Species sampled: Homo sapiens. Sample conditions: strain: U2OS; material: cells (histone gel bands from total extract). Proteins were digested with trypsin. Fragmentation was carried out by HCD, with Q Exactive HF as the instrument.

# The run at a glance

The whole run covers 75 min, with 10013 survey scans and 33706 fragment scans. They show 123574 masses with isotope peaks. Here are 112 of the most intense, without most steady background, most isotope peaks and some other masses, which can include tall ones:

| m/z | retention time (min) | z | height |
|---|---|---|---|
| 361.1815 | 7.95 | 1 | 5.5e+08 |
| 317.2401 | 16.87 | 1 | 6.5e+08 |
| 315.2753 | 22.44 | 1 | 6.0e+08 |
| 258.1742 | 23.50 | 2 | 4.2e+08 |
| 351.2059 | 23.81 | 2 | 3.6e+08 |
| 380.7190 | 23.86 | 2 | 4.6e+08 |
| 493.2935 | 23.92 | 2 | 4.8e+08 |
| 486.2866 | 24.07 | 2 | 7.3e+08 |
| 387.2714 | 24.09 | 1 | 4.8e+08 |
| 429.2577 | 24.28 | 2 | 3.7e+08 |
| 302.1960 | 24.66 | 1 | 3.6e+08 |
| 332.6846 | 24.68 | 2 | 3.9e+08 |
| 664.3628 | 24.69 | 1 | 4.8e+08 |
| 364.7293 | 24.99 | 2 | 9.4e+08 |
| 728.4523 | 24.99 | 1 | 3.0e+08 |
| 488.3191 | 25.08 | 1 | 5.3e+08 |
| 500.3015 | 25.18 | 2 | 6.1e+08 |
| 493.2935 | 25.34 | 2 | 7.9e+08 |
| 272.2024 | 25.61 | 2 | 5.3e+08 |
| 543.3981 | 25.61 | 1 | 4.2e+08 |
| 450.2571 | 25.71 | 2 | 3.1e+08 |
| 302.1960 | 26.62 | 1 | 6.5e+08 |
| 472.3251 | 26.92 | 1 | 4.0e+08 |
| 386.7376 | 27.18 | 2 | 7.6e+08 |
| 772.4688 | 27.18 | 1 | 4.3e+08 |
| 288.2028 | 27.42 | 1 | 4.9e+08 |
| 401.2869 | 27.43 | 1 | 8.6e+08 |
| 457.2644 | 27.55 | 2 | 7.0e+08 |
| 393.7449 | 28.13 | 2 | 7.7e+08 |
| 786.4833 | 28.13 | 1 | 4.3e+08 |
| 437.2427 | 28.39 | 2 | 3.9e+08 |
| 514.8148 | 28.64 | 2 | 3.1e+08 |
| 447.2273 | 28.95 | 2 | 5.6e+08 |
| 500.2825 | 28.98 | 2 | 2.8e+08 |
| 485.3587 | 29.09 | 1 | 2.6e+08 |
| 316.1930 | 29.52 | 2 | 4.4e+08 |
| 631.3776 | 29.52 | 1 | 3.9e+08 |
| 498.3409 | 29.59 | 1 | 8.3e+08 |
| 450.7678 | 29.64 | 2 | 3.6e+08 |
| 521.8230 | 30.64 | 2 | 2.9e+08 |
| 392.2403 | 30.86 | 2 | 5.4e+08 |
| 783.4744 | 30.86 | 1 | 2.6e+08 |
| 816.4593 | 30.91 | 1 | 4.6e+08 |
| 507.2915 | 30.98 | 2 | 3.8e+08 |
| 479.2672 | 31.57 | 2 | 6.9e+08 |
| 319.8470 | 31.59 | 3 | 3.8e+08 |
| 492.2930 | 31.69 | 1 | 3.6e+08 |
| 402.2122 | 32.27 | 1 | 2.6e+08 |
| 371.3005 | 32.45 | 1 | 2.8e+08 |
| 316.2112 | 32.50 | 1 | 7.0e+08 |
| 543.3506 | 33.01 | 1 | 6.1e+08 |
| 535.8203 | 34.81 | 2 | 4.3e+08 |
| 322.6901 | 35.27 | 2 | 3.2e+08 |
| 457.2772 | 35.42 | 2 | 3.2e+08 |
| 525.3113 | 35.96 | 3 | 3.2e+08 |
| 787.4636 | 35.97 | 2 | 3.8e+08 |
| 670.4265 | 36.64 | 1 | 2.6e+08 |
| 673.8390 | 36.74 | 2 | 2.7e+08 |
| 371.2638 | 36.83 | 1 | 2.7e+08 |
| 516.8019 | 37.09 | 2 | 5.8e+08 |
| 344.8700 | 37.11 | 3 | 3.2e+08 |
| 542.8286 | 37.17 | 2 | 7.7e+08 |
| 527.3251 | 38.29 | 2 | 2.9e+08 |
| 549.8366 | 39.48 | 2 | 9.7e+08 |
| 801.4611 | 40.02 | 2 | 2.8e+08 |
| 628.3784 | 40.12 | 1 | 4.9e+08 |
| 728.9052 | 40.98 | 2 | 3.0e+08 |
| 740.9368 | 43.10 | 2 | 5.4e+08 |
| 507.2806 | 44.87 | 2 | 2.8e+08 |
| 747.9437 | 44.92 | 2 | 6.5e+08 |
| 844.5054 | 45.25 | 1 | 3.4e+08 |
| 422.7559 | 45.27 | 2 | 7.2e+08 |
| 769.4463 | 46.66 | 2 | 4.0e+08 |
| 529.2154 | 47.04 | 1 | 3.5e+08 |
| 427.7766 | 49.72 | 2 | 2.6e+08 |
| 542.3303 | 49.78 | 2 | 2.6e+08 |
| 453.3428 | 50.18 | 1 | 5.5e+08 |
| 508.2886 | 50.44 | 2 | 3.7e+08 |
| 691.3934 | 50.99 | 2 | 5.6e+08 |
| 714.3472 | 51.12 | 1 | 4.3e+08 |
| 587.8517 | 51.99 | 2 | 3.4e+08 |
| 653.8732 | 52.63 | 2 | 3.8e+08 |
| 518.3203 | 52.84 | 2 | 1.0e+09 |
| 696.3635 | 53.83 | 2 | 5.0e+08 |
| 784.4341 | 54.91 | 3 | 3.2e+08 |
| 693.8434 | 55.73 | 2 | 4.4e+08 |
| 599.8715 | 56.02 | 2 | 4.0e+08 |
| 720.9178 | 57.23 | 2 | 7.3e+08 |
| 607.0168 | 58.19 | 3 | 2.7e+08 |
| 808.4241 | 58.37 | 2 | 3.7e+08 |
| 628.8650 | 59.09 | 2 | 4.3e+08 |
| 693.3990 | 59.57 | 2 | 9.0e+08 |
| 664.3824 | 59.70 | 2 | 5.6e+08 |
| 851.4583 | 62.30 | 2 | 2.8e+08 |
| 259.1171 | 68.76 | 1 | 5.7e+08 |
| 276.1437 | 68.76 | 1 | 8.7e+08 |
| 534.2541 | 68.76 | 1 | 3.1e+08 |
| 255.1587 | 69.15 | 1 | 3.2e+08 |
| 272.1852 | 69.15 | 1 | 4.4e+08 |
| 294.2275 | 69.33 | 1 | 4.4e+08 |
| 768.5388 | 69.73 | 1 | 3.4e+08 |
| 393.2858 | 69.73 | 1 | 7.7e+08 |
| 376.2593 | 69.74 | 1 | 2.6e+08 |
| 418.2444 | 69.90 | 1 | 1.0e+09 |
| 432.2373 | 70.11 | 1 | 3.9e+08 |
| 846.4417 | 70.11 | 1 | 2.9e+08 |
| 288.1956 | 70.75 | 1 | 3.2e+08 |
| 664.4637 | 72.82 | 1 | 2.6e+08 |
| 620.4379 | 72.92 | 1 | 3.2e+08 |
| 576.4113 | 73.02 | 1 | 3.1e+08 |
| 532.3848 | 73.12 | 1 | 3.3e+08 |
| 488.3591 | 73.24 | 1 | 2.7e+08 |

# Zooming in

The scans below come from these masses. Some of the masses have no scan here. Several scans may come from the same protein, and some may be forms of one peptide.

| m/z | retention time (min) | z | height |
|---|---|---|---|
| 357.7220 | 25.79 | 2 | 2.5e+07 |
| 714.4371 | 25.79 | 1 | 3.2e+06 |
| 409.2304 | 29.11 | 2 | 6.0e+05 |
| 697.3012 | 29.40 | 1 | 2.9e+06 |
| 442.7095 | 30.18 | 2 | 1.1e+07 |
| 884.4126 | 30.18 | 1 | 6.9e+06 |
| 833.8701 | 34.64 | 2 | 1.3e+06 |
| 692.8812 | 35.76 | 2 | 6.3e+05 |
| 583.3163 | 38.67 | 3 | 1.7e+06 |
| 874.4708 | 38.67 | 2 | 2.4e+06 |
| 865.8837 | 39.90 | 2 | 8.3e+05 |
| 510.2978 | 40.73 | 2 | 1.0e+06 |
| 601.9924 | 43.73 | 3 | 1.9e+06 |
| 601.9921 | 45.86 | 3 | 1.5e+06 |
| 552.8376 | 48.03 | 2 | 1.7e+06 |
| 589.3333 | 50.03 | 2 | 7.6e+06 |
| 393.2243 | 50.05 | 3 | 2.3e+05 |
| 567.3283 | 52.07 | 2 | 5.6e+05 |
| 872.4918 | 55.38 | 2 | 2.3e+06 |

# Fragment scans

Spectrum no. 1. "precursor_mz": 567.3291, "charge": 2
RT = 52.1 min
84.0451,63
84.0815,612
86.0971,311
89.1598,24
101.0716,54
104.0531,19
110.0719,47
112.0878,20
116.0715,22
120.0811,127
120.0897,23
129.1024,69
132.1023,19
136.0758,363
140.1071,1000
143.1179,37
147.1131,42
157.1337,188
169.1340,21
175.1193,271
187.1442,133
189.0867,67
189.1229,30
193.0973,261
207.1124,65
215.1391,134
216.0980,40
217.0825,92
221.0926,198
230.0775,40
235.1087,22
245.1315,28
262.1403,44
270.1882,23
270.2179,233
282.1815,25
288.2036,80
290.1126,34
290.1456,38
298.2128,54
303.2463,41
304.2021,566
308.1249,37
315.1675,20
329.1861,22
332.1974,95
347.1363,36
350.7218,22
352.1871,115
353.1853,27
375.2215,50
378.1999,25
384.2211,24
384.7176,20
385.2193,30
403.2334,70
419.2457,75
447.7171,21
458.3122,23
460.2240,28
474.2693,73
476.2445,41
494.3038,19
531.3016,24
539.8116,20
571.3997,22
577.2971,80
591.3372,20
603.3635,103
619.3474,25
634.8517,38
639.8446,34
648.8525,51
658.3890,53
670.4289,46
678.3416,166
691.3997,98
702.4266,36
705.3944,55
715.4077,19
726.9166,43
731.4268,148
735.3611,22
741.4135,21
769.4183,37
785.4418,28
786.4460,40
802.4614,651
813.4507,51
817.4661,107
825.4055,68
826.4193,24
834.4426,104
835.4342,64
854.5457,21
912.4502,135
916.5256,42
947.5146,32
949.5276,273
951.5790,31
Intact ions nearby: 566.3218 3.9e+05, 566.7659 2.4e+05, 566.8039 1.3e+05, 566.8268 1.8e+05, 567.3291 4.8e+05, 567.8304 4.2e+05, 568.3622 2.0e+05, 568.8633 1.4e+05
Identified fragments: 175.1193 (y1+); 288.2036 (y2+); 419.2457 (y3+); 603.3635 (y4+); 731.4268 (y5+); 802.4614 (y6+); 949.5276 (y7+); 332.1974 (b2+); 403.2334 (b3+); 531.3016 (b4+); 715.4077 (b5+); 785.4418 (y6-NH3+); 315.1675 (b2-NH3+); 385.2193 (b3-H2O+); 157.1337 (a1+); 304.2021 (a2+); 84.0451 (imm. Q-NH3); 86.0971 (imm. L/I); 101.0716 (imm. Q); 104.0531 (imm. M); 112.0878 (imm. R-NH3); 120.0811 (imm. F)
Candidate sequences: {"K[Propionyl]FAQK[Propionyl]MLR": "probable, 85%", "another sequence or form": "unlikely, 15%"}
From: Large ribosomal subunit protein uL30 (RPL7, P18124)

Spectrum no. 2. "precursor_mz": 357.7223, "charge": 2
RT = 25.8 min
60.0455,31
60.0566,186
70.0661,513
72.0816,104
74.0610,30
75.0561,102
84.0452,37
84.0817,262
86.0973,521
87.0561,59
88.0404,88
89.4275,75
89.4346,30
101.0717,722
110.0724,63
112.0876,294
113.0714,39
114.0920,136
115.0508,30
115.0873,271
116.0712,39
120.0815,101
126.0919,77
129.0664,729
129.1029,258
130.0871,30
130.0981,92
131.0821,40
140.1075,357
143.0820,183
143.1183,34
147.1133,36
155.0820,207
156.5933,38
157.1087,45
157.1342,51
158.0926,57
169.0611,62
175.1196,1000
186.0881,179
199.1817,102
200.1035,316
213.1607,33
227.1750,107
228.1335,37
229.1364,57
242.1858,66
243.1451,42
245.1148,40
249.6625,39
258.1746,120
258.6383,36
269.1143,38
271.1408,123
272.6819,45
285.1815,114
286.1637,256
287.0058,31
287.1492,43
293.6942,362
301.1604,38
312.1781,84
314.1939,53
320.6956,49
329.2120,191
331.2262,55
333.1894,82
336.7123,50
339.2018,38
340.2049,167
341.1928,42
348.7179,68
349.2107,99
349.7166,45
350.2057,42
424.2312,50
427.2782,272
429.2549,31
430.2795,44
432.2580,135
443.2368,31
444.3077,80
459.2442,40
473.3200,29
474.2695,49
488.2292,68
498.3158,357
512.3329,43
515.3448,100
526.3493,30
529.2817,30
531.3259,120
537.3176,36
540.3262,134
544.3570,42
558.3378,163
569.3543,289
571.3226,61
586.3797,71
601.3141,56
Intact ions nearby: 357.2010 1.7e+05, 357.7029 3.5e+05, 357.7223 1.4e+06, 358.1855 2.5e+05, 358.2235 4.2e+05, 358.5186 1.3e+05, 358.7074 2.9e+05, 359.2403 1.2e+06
Identified fragments: 175.1196 (y1+); 444.3077 (y3+); 515.3448 (y4+); 258.1746 (y4++); 586.3797 (y5+); 293.6942 (y5++); 329.2120 (y6++); 129.0664 (b2+); 200.1035 (b3+); 271.1408 (b4+); 540.3262 (b6+); 157.1087 (y1-H2O+); 158.0926 (y1-NH3+); 314.1939 (y2-NH3+); 427.2782 (y3-NH3+); 498.3158 (y4-NH3+); 249.6625 (y4-NH3++); 569.3543 (y5-NH3+); 285.1815 (y5-NH3++); 320.6956 (y6-NH3++); 101.0717 (a2+); 243.1451 (a4+); 512.3329 (a6+); 348.7179 (parent-H2O++); 349.2107 (parent-NH3++); 115.0873 (internal-AA-CO); 143.0820 (internal-AA); 86.0973 (imm. L/I); 112.0876 (imm. R-NH3)
Candidate sequences: {"GAAALRR": "probable, 85%", "another sequence or form": "unlikely, 15%"}
From: SRA stem-loop-interacting RNA-binding protein, mitochondrial (SLIRP, Q9GZT3)

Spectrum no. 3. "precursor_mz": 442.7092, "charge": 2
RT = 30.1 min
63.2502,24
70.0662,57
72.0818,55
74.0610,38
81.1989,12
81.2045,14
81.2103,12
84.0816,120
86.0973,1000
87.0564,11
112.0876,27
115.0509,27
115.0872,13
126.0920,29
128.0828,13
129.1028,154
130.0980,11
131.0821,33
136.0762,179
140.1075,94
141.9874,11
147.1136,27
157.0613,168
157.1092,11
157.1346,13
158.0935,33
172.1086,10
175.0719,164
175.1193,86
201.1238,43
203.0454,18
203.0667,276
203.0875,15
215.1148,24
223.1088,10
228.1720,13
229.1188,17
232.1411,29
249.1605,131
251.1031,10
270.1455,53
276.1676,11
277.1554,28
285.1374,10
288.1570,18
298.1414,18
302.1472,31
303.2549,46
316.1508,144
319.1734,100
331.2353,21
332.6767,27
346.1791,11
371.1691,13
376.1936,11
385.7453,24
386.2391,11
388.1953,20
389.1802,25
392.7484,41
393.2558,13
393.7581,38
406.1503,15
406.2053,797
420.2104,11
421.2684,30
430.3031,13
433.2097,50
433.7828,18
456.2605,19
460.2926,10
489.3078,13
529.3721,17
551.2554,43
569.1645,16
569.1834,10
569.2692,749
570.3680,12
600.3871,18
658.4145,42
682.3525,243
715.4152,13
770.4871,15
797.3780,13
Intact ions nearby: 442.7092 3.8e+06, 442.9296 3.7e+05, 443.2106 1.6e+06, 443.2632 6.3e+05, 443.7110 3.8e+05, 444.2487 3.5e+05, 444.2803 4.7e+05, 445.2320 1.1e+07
Identified fragments: 175.1193 (y1+); 232.1411 (y2+); 319.1734 (y3+); 406.2053 (y4+); 569.2692 (y5+); 285.1374 (y5++); 682.3525 (y6+); 797.3780 (y7+); 203.0667 (b2+); 316.1508 (b3+); 157.1092 (y1-H2O+); 158.0935 (y1-NH3+); 215.1148 (y2-NH3+); 302.1472 (y3-NH3+); 388.1953 (y4-H2O+); 389.1802 (y4-NH3+); 551.2554 (y5-H2O+); 332.6767 (y6-H2O++); 298.1414 (b3-H2O+); 175.0719 (a2+); 288.1570 (a3+); 201.1238 (internal-DL-CO); 223.1088 (internal-YS-CO); 229.1188 (internal-DL); 249.1605 (internal-LY-CO); 251.1031 (internal-YS); 277.1554 (internal-LY); 86.0973 (imm. L/I); 112.0876 (imm. R-NH3); 136.0762 (imm. Y)
Candidate sequences: {"SDLYSSGR": "confident, 99%"}
From: RNA-binding motif protein, X chromosome (RBMX, P38159)

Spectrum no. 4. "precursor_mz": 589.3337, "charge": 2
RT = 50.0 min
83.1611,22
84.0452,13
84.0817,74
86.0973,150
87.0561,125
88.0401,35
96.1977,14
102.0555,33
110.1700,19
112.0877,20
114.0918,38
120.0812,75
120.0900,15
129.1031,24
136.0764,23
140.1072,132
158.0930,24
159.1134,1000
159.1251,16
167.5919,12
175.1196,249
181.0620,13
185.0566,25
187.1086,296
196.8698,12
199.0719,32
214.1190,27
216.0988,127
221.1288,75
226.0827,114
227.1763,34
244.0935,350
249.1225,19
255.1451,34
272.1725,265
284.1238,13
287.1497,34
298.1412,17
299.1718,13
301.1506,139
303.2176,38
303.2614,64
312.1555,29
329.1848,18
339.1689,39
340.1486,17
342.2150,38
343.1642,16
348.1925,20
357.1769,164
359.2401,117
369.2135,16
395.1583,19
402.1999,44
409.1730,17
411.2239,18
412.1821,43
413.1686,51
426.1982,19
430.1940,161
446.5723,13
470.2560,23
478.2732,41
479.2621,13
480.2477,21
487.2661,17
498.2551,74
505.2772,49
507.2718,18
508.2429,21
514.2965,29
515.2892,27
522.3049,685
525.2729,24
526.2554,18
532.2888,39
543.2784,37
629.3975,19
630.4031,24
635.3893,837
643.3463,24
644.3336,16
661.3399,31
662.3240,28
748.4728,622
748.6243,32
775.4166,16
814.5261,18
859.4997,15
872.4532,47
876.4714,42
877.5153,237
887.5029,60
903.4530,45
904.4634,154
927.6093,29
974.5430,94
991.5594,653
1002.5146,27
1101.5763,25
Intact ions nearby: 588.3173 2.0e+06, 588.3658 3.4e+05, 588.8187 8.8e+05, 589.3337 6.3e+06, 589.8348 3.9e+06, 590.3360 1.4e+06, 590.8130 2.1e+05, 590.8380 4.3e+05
Identified fragments: 175.1196 (y1+); 359.2401 (y2+); 522.3049 (y3+); 635.3893 (y4+); 748.4728 (y5+); 877.5153 (y6+); 991.5594 (y7+); 187.1086 (b2+); 301.1506 (b3+); 430.1940 (b4+); 543.2784 (b5+); 158.0930 (y1-NH3+); 342.2150 (y2-NH3+); 505.2772 (y3-NH3+); 859.4997 (y6-H2O+); 284.1238 (b3-NH3+); 412.1821 (b4-H2O+); 413.1686 (b4-NH3+); 525.2729 (b5-H2O+); 526.2554 (b5-NH3+); 159.1134 (a2+); 402.1999 (a4+); 214.1190 (internal-VN); 216.0988 (internal-NE-CO); 226.0827 (internal-NE-H2O); 227.1763 (internal-LI); 244.0935 (internal-NE); 339.1689 (internal-NEL-H2O); 343.1642 (internal-VNE); 348.1925 (internal-YK[Propionyl]); 357.1769 (internal-NEL); 84.0452 (imm. E-H2O); 86.0973 (imm. L/I); 87.0561 (imm. N); 102.0555 (imm. E); 112.0877 (imm. R-NH3); 136.0764 (imm. Y)
Candidate sequences: {"SVNELIYK[Propionyl]R": "probable, 90%"}
From: Large ribosomal subunit protein uL30 (RPL7, P18124)

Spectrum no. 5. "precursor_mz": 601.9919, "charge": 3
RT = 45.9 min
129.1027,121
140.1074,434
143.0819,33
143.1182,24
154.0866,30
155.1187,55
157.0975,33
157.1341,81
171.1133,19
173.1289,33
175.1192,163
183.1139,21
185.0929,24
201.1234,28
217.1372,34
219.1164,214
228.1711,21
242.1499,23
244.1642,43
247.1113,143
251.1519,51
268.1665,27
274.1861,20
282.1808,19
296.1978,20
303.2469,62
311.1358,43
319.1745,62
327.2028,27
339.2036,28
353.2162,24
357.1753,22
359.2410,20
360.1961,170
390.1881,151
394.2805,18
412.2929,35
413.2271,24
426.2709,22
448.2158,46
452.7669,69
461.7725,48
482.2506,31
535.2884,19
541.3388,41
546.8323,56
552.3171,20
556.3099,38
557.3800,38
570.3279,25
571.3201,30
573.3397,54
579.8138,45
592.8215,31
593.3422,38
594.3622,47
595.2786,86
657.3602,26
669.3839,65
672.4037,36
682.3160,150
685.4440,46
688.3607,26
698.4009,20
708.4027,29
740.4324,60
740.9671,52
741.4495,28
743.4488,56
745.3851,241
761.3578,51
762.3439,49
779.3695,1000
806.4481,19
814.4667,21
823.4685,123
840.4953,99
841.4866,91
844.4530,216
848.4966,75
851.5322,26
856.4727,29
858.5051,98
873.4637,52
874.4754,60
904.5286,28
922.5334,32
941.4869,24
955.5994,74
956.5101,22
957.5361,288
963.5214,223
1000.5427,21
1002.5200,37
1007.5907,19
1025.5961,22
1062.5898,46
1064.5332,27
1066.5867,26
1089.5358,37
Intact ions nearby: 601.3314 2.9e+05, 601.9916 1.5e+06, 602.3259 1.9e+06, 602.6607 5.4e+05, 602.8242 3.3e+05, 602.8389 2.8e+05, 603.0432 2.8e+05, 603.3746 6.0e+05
Identified fragments: 175.1192 (y1+); 319.1745 (y3+); 448.2158 (y4+); 595.2786 (y5+); 682.3160 (y6+); 779.3695 (y7+); 390.1881 (y7++); 482.2506 (y8++); 1064.5332 (y9+); 412.2929 (b4+); 541.3388 (b5+); 669.3839 (b6+); 740.4324 (b7+); 841.4866 (b8+); 1025.5961 (b9+); 761.3578 (y7-H2O+); 762.3439 (y7-NH3+); 296.1978 (b3-NH3+); 394.2805 (b4-H2O+); 823.4685 (b8-H2O+); 1007.5907 (b9-H2O+); 157.1341 (a2+); 357.1753 (internal-VEQ)
Candidate sequences: {"AIKVEQATK[Propionyl]PSFESGR": "probable, 90%"}
From: RNA-binding motif protein, X chromosome (RBMX, P38159)

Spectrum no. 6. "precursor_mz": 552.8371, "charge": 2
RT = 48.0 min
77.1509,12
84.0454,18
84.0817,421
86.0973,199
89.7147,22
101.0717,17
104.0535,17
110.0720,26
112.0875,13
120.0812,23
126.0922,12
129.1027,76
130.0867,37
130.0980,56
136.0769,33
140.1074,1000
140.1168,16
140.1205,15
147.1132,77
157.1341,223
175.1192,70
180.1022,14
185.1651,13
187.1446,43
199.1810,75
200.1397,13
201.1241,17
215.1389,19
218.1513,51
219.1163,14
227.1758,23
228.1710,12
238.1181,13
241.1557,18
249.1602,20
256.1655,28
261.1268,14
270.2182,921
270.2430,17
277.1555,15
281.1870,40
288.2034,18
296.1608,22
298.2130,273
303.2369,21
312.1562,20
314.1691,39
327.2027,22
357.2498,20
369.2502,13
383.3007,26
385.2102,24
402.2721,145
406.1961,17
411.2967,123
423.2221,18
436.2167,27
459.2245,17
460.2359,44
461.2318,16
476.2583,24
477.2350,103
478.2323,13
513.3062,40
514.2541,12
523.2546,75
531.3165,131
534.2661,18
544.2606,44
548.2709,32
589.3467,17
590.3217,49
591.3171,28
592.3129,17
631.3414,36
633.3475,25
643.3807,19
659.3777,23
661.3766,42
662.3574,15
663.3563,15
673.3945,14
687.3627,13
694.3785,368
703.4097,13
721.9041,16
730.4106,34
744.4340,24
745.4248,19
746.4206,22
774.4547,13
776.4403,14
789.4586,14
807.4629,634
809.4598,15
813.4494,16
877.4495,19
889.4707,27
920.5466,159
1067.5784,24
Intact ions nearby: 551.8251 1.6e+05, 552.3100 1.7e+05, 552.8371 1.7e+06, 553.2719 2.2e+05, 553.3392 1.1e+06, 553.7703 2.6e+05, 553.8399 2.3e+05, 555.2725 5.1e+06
Identified fragments: 147.1132 (y1+); 218.1513 (y2+); 402.2721 (y3+); 531.3165 (y4+); 694.3785 (y5+); 807.4629 (y6+); 920.5466 (y7+); 298.2130 (b2+); 411.2967 (b3+); 703.4097 (b5+); 129.1027 (y1-H2O+); 130.0867 (y1-NH3+); 200.1397 (y2-H2O+); 201.1241 (y2-NH3+); 513.3062 (y4-H2O+); 789.4586 (y6-H2O+); 281.1870 (b2-NH3+); 157.1341 (a1+); 270.2182 (a2+); 383.3007 (a3+); 199.1810 (internal-LI-CO); 227.1758 (internal-LI); 228.1710 (internal-K[Propionyl]A-CO); 249.1602 (internal-IY-CO); 256.1655 (internal-K[Propionyl]A); 277.1555 (internal-IY); 296.1608 (internal-EK[Propionyl]-H2O); 314.1691 (internal-EK[Propionyl]); 385.2102 (internal-EK[Propionyl]A); 406.1961 (internal-IYE); 459.2245 (internal-YEK[Propionyl]-H2O); 477.2350 (internal-YEK[Propionyl]); 548.2709 (internal-YEK[Propionyl]A); 590.3217 (internal-IYEK[Propionyl]); 84.0454 (imm. E-H2O); 84.0817 (imm. K-NH3); 86.0973 (imm. L/I); 136.0769 (imm. Y)
Candidate sequences: {"K[Propionyl]LIYEK[Propionyl]AK": "probable, 90%"}
From: Large ribosomal subunit protein uL30 (RPL7, P18124)

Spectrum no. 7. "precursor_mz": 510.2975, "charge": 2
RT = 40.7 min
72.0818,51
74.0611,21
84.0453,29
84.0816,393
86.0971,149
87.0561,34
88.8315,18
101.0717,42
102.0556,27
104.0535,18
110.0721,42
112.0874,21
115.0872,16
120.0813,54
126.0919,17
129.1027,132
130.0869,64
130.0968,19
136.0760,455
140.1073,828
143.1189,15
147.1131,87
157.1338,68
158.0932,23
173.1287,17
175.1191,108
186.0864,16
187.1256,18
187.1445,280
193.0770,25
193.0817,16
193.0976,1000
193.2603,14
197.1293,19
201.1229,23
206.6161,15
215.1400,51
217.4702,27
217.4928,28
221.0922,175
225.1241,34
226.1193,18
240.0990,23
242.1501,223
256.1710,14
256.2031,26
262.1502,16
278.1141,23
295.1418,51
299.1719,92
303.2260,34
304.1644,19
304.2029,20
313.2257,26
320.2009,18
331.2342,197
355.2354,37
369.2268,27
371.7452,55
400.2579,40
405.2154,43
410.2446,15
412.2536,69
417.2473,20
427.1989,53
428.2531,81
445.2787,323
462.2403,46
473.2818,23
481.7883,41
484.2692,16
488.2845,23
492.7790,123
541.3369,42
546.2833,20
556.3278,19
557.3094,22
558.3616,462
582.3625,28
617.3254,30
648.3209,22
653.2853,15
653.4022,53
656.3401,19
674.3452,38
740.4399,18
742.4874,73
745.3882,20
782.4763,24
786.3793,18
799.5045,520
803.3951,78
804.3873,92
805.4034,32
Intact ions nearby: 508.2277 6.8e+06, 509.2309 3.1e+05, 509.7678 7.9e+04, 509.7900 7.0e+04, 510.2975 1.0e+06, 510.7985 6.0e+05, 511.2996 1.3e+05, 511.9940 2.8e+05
Identified fragments: 147.1131 (y1+); 331.2342 (y2+); 445.2787 (y3+); 558.3616 (y4+); 742.4874 (y5+); 371.7452 (y5++); 799.5045 (y6+); 400.2579 (y6++); 481.7883 (y7++); 221.0922 (b2+); 278.1141 (b3+); 462.2403 (b4+); 129.1027 (y1-H2O+); 130.0869 (y1-NH3+); 313.2257 (y2-H2O+); 428.2531 (y3-NH3+); 541.3369 (y4-NH3+); 782.4763 (y6-NH3+); 557.3094 (b5-H2O+); 193.0976 (a2+); 242.1501 (internal-GK[Propionyl]); 299.1719 (internal-NK[Propionyl]); 355.2354 (internal-GK[Propionyl]I); 405.2154 (internal-YGK[Propionyl]); 412.2536 (internal-K[Propionyl]IN); 84.0816 (imm. K-NH3); 86.0971 (imm. L/I); 87.0561 (imm. N); 136.0760 (imm. Y)
Candidate sequences: {"GYGK[Propionyl]INK[Propionyl]K": "probable, 90%"}
From: Large ribosomal subunit protein uL30 (RPL7, P18124)

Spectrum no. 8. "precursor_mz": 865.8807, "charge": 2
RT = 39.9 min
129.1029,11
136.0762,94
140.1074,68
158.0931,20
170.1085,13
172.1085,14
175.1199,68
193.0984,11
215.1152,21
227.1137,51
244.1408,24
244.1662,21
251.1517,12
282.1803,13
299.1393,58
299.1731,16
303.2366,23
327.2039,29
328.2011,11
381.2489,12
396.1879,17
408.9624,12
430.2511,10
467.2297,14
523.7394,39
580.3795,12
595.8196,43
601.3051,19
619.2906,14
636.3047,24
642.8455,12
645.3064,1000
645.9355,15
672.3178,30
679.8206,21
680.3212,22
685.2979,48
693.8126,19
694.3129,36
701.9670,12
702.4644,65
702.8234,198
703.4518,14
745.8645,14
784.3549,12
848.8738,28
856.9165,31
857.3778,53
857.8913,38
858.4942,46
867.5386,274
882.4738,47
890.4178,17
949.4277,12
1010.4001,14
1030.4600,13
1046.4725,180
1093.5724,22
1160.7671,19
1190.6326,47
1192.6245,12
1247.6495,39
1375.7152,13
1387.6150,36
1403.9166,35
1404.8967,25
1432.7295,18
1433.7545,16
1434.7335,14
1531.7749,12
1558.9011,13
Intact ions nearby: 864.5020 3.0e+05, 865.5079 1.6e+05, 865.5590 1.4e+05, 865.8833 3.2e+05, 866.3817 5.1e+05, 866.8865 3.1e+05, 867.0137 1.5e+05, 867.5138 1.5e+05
Identified fragments: no assignments
Candidate sequences: unknown

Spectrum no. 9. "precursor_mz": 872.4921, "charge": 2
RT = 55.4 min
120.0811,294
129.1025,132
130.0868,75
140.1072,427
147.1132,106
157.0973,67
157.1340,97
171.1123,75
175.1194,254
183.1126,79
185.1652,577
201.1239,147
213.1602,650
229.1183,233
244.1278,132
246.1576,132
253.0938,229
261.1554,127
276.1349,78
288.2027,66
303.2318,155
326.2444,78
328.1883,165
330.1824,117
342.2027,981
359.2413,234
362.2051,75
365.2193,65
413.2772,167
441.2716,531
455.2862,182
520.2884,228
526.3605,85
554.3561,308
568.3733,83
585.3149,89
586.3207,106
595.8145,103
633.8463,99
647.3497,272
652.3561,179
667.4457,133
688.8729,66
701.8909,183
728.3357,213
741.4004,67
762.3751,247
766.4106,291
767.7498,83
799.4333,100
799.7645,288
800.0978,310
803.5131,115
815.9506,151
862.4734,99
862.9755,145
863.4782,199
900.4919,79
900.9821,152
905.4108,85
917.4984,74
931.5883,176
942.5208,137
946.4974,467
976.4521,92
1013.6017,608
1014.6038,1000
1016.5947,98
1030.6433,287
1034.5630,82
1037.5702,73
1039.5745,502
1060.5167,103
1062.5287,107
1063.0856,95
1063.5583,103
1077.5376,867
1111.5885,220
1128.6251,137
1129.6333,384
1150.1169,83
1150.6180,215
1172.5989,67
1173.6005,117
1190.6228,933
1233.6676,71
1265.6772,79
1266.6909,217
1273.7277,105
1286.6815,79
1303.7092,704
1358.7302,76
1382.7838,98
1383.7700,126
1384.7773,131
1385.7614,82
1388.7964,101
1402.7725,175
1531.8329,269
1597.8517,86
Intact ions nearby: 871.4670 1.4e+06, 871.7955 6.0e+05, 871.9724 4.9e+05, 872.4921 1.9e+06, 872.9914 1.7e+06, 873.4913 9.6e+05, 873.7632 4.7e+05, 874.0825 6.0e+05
Identified fragments: 147.1132 (y1+); 261.1554 (y2+); 362.2051 (y3+); 647.3497 (y5+); 762.3751 (y6+); 946.4974 (y7+); 1077.5376 (y8+); 1190.6228 (y9+); 595.8145 (y9++); 1303.7092 (y10+); 652.3561 (y10++); 1402.7725 (y11+); 701.8909 (y11++); 1531.8329 (y12+); 766.4106 (y12++); 815.9506 (y13++); 213.1602 (b2+); 342.2027 (b3+); 441.2716 (b4+); 554.3561 (b5+); 667.4457 (b6+); 1382.7838 (b11+); 1597.8517 (b13+); 799.4333 (b13++); 129.1025 (y1-H2O+); 130.0868 (y1-NH3+); 244.1278 (y2-NH3+); 1060.5167 (y8-NH3+); 1173.6005 (y9-NH3+); 1286.6815 (y10-NH3+); 1384.7773 (y11-H2O+); 1385.7614 (y11-NH3+); 185.1652 (a2+); 413.2772 (a4+); 526.3605 (a5+); 863.4782 (parent-H2O++); 201.1239 (internal-VE-CO); 229.1183 (internal-VE); 326.2444 (internal-VLL); 328.1883 (internal-VEV); 455.2862 (internal-EVLL)
Candidate sequences: {"IVEVLLMK[Propionyl]DRETNK": "probable, 90%"}
From: RNA-binding motif protein, X chromosome (RBMX, P38159) (or a close relative)

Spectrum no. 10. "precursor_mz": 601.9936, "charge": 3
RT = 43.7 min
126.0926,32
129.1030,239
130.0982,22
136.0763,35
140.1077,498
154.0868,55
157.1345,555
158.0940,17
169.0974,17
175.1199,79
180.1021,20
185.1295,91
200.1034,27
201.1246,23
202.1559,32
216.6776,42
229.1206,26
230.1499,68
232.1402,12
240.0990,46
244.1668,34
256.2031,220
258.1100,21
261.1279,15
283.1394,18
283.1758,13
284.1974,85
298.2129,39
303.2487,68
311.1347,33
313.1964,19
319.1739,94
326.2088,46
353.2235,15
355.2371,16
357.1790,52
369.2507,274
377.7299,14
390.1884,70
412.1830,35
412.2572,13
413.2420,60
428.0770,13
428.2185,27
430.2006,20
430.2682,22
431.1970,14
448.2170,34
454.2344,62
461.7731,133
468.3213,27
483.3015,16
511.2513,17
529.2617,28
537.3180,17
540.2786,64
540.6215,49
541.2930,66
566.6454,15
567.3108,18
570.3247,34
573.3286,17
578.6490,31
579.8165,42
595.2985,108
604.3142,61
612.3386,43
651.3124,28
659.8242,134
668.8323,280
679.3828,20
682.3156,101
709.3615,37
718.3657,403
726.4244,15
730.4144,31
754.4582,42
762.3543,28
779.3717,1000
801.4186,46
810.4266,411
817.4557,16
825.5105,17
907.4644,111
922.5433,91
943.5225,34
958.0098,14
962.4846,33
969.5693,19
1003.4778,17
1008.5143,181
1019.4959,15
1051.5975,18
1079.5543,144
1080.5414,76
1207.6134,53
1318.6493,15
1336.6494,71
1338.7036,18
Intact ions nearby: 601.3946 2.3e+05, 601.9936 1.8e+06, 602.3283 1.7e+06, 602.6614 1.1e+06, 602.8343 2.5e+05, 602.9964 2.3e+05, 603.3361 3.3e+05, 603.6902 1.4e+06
The same precursor as scan 5, but 2 min earlier. A modification may sit on another residue here, which would move the fragments between the two sites. The peaks in common include scan 5's y1+, y3+, y4+, y6+, y7+ and y7++.
Identified fragments: 175.1199 (y1+); 232.1402 (y2+); 319.1739 (y3+); 448.2170 (y4+); 682.3156 (y6+); 779.3717 (y7+); 390.1884 (y7++); 907.4644 (y8+); 454.2344 (y8++); 1008.5143 (y9+); 1079.5543 (y10+); 540.2786 (y10++); 1207.6134 (y11+); 604.3142 (y11++); 1336.6494 (y12+); 668.8323 (y12++); 718.3657 (y13++); 810.4266 (y14++); 540.6215 (y14+++); 185.1295 (b2+); 369.2507 (b3+); 468.3213 (b4+); 158.0940 (y1-NH3+); 595.2985 (y11-H2O++); 1318.6493 (y12-H2O+); 659.8242 (y12-H2O++); 709.3615 (y13-H2O++); 801.4186 (y14-H2O++); 157.1345 (a2+); 200.1034 (internal-QA); 201.1246 (internal-VE-CO); 202.1559 (internal-TK-CO); 229.1206 (internal-VE); 230.1499 (internal-TK); 240.0990 (internal-EQ-H2O); 256.2031 (internal-K[Propionyl]V-CO); 258.1100 (internal-EQ); 284.1974 (internal-K[Propionyl]V); 298.2129 (internal-IK[Propionyl]); 357.1790 (internal-VEQ); 413.2420 (internal-K[Propionyl]VE); 428.2185 (internal-VEQA)
Candidate sequences: {"AIK[Propionyl]VEQATKPSFESGR": "probable, 90%"}
From: RNA-binding motif protein, X chromosome (RBMX, P38159)

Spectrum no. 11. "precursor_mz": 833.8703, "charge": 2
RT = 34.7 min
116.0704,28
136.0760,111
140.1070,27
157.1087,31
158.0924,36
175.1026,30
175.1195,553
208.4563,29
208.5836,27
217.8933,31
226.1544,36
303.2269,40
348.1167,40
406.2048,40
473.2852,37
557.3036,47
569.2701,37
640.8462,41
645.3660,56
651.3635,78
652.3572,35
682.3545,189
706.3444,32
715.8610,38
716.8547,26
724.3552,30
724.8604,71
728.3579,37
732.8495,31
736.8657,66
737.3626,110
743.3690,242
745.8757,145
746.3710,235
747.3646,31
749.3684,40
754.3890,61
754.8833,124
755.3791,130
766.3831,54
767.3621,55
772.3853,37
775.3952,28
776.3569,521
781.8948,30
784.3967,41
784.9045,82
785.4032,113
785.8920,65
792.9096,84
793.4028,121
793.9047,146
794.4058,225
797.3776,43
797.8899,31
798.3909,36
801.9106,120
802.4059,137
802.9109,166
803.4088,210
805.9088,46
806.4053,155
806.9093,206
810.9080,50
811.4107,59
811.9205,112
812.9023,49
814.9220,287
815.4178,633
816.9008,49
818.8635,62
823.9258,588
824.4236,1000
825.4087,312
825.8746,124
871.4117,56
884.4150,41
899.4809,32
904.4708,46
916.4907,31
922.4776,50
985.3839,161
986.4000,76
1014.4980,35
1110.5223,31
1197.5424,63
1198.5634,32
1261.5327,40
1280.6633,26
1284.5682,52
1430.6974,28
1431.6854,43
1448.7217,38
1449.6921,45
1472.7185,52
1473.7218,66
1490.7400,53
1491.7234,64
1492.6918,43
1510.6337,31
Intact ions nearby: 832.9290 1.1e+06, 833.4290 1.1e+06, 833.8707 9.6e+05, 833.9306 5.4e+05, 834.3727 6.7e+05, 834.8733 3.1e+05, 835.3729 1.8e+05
Against scan 3, this peptide measures about 782.32 Da heavier. Shared peaks include scan 3's y1+, y4+, y5+, y6+ and y7+. Shifted by that mass: scan 3's b2+ to 985.3839 (b9+ here).
Identified fragments: 175.1195 (y1+); 406.2048 (y4+); 569.2701 (y5+); 682.3545 (y6+); 797.3776 (y7+); 884.4150 (y8+); 732.8495 (y13++); 776.3569 (y14++); 985.3839 (b9+); 1261.5327 (b11+); 157.1087 (y1-H2O+); 158.0924 (y1-NH3+); 1110.5223 (y10-NH3+); 1197.5424 (y11-NH3+); 1284.5682 (y12-NH3+); 767.3621 (y14-H2O++); 348.1167 (b3-H2O+); 136.0760 (imm. Y)
Candidate sequences: {"DSYSSSRSDLYSSGR": "confident, 99%"}
From: RNA-binding motif protein, X chromosome (RBMX, P38159)

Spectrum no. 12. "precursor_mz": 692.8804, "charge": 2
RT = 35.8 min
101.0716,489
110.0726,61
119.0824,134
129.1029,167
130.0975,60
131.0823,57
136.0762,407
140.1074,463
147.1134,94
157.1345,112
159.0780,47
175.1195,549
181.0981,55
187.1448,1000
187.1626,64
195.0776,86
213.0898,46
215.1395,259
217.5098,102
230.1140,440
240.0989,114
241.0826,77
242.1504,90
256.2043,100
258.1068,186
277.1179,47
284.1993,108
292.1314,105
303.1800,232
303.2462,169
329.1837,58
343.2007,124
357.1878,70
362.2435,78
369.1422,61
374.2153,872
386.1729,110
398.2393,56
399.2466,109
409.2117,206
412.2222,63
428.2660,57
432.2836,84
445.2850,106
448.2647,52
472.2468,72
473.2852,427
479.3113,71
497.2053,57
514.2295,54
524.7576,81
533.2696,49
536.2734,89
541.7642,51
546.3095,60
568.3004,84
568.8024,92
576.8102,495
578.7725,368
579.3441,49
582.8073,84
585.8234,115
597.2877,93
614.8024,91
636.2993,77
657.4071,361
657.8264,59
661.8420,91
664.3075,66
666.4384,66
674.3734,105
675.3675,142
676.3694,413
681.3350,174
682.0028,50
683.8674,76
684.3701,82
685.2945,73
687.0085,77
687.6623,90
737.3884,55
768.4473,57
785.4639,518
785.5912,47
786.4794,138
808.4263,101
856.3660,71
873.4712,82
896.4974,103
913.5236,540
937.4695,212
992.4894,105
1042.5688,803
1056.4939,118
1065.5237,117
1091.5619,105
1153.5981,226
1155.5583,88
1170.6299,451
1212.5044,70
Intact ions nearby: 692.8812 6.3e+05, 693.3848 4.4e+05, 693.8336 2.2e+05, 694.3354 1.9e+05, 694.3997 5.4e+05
Identified fragments: 175.1195 (y1+); 303.1800 (y2+); 374.2153 (y3+); 473.2852 (y4+); 657.4071 (y5+); 785.4639 (y6+); 913.5236 (y7+); 1042.5688 (y8+); 1170.6299 (y9+); 585.8234 (y9++); 215.1395 (b2+); 343.2007 (b3+); 472.2468 (b4+); 357.1878 (y3-NH3+); 768.4473 (y6-NH3+); 896.4974 (y7-NH3+); 1153.5981 (y9-NH3+); 576.8102 (y9-H2O++); 187.1448 (a2+); 683.8674 (parent-H2O++); 684.3701 (parent-NH3++); 242.1504 (internal-LQ); 256.2043 (internal-K[Propionyl]V-CO); 284.1993 (internal-K[Propionyl]V); 514.2295 (internal-QEQQ); 101.0716 (imm. Q)
Candidate sequences: {"TLQEQQK[Propionyl]VAQR": "probable, 90%"}
From: Tetratricopeptide repeat protein 33 (TTC33, Q6PID6)

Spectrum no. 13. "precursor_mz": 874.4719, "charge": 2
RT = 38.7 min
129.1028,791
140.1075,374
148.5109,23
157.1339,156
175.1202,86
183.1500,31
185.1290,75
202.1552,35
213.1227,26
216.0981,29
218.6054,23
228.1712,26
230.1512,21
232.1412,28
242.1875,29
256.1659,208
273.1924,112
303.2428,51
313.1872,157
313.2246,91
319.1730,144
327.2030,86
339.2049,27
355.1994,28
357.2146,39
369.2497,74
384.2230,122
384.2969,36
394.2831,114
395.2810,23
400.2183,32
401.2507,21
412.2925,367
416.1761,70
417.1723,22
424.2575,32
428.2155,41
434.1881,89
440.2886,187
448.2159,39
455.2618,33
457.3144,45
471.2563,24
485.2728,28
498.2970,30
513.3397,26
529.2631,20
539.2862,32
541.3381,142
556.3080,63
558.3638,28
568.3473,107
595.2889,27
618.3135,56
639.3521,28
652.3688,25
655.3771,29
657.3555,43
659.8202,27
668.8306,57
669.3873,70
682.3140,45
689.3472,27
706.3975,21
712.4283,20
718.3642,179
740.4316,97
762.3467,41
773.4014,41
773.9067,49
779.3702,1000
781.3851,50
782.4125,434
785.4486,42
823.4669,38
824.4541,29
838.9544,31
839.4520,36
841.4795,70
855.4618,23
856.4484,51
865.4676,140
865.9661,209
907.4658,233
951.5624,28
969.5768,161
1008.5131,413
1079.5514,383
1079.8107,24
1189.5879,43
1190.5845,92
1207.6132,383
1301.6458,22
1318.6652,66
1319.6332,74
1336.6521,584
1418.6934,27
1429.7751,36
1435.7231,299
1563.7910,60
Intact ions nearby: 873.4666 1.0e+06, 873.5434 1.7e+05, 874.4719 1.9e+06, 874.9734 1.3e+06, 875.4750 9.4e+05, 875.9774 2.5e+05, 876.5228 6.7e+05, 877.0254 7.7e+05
Relative to scan 5, the neutral mass is about 56.02 Da lighter. Shared peaks include scan 5's b7+, b8+, y1+, y3+, y4+, y5+, y6+ and y7+. Shifted by that mass: that scan's b9+ to 969.5768, y9+ to 1008.5131.
Identified fragments: 175.1202 (y1+); 232.1412 (y2+); 319.1730 (y3+); 448.2159 (y4+); 595.2889 (y5+); 682.3140 (y6+); 779.3702 (y7+); 907.4658 (y8+); 1008.5131 (y9+); 1079.5514 (y10+); 1207.6132 (y11+); 1336.6521 (y12+); 668.8306 (y12++); 1435.7231 (y13+); 718.3642 (y13++); 782.4125 (y14++); 838.9544 (y15++); 185.1290 (b2+); 313.2246 (b3+); 412.2925 (b4+); 541.3381 (b5+); 740.4316 (b7+); 841.4795 (b8+); 969.5768 (b9+); 1429.7751 (b13+); 762.3467 (y7-NH3+); 1190.5845 (y11-NH3+); 1319.6332 (y12-NH3+); 659.8202 (y12-H2O++); 1418.6934 (y13-NH3+); 773.4014 (y14-H2O++); 394.2831 (b4-H2O+); 652.3688 (b6-NH3+); 823.4669 (b8-H2O+); 824.4541 (b8-NH3+); 951.5624 (b9-H2O+); 157.1339 (a2+); 384.2969 (a4+); 513.3397 (a5+); 865.4676 (parent-H2O++); 865.9661 (parent-NH3++); 202.1552 (internal-TK-CO); 228.1712 (internal-KV); 230.1512 (internal-TK); 242.1875 (internal-IK); 313.1872 (internal-KPS); 327.2030 (internal-TKP); 339.2049 (internal-KVE-H2O); 357.2146 (internal-KVE); 428.2155 (internal-VEQA); 485.2728 (internal-KVEQ); 773.9067 (y14-H2O++ isotope); 839.4520 (y15++ isotope)
Candidate sequences: {"AIKVEQATKPSFESGR": "confident, 99%"}
From: RNA-binding motif protein, X chromosome (RBMX, P38159)

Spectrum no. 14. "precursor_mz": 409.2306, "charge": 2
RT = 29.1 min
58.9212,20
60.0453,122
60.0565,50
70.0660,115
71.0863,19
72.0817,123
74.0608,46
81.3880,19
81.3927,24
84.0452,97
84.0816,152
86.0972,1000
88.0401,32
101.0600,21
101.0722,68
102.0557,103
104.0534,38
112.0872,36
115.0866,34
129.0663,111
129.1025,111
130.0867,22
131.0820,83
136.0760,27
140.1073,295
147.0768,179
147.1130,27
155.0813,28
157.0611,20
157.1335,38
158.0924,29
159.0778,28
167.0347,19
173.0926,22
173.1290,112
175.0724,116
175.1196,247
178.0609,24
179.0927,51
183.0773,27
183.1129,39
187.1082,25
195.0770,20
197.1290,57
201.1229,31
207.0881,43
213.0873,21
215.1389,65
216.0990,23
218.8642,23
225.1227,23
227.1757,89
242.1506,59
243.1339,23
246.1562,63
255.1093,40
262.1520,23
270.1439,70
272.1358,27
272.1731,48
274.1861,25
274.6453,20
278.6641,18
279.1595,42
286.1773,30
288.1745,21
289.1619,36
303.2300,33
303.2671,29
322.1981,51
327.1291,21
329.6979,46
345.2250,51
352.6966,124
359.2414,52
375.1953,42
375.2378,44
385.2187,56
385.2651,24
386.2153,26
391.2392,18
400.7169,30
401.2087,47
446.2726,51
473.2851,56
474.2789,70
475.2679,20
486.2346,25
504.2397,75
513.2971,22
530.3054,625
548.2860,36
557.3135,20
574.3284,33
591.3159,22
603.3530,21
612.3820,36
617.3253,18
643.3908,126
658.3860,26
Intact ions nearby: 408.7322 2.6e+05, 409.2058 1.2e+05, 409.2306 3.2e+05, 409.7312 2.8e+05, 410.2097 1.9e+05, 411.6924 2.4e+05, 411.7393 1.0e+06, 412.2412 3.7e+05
Identified fragments: 175.1196 (y1+); 289.1619 (y2+); 473.2851 (y3+); 530.3054 (y4+); 643.3908 (y5+); 322.1981 (y5++); 175.0724 (b2+); 158.0924 (y1-NH3+); 272.1358 (y2-NH3+); 157.0611 (b2-H2O+); 270.1439 (b3-H2O+); 60.0453 (a1+); 147.0768 (a2+); 400.7169 (parent-NH3++); 173.1290 (internal-SI-CO); 183.1129 (internal-SI-H2O); 201.1229 (internal-SI); 242.1506 (internal-GK[Propionyl]); 86.0972 (imm. L/I); 112.0872 (imm. R-NH3)
Candidate sequences: {"SSIGK[Propionyl]NR": "probable, 90%"}
From: NEDD8-activating enzyme E1 regulatory subunit (NAE1, Q13564)

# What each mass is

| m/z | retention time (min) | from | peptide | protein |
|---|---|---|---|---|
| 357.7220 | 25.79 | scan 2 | GAAALRR | SLIRP |
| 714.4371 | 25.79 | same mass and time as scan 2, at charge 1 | GAAALRR | SLIRP |
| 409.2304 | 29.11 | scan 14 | SSIGK[Propionyl]NR | NAE1 |
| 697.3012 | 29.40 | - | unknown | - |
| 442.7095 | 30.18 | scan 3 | SDLYSSGR | RBMX |
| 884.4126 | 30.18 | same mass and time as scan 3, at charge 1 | SDLYSSGR | RBMX |
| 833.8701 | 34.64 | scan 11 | DSYSSSRSDLYSSGR | RBMX |
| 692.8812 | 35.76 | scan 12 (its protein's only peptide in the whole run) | TLQEQQK[Propionyl]VAQR | TTC33 (rests on one peptide) |
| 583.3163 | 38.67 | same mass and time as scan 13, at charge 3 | AIKVEQATKPSFESGR | RBMX |
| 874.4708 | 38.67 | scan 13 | AIKVEQATKPSFESGR | RBMX |
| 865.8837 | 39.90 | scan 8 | unknown | - |
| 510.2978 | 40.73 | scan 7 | GYGK[Propionyl]INK[Propionyl]K | RPL7 |
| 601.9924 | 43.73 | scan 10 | AIK[Propionyl]VEQATKPSFESGR | RBMX |
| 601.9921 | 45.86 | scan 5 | AIKVEQATK[Propionyl]PSFESGR | RBMX |
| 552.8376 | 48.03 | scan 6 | K[Propionyl]LIYEK[Propionyl]AK | RPL7 |
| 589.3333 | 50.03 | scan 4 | SVNELIYK[Propionyl]R | RPL7 |
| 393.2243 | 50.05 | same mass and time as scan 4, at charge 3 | SVNELIYK[Propionyl]R | RPL7 |
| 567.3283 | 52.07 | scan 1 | K[Propionyl]FAQK[Propionyl]MLR | RPL7 |
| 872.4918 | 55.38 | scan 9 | IVEVLLMK[Propionyl]DRETNK | RBMX (or a close relative) |

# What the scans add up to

- Scans 1, 4, 6 and 7: 4 peptides of Large ribosomal subunit protein uL30 (RPL7, P18124). These scans cover residues 36-43, 48-55 and 149-165 of its 248 residues.
- Scans 3, 5, 9, 10, 11 and 13: 4 peptides of RNA-binding motif protein, X chromosome (RBMX, P38159). These scans cover residues 34-47, 78-93 and 325-339 of its 391 residues. 1 of the peptides could also come from a close relative.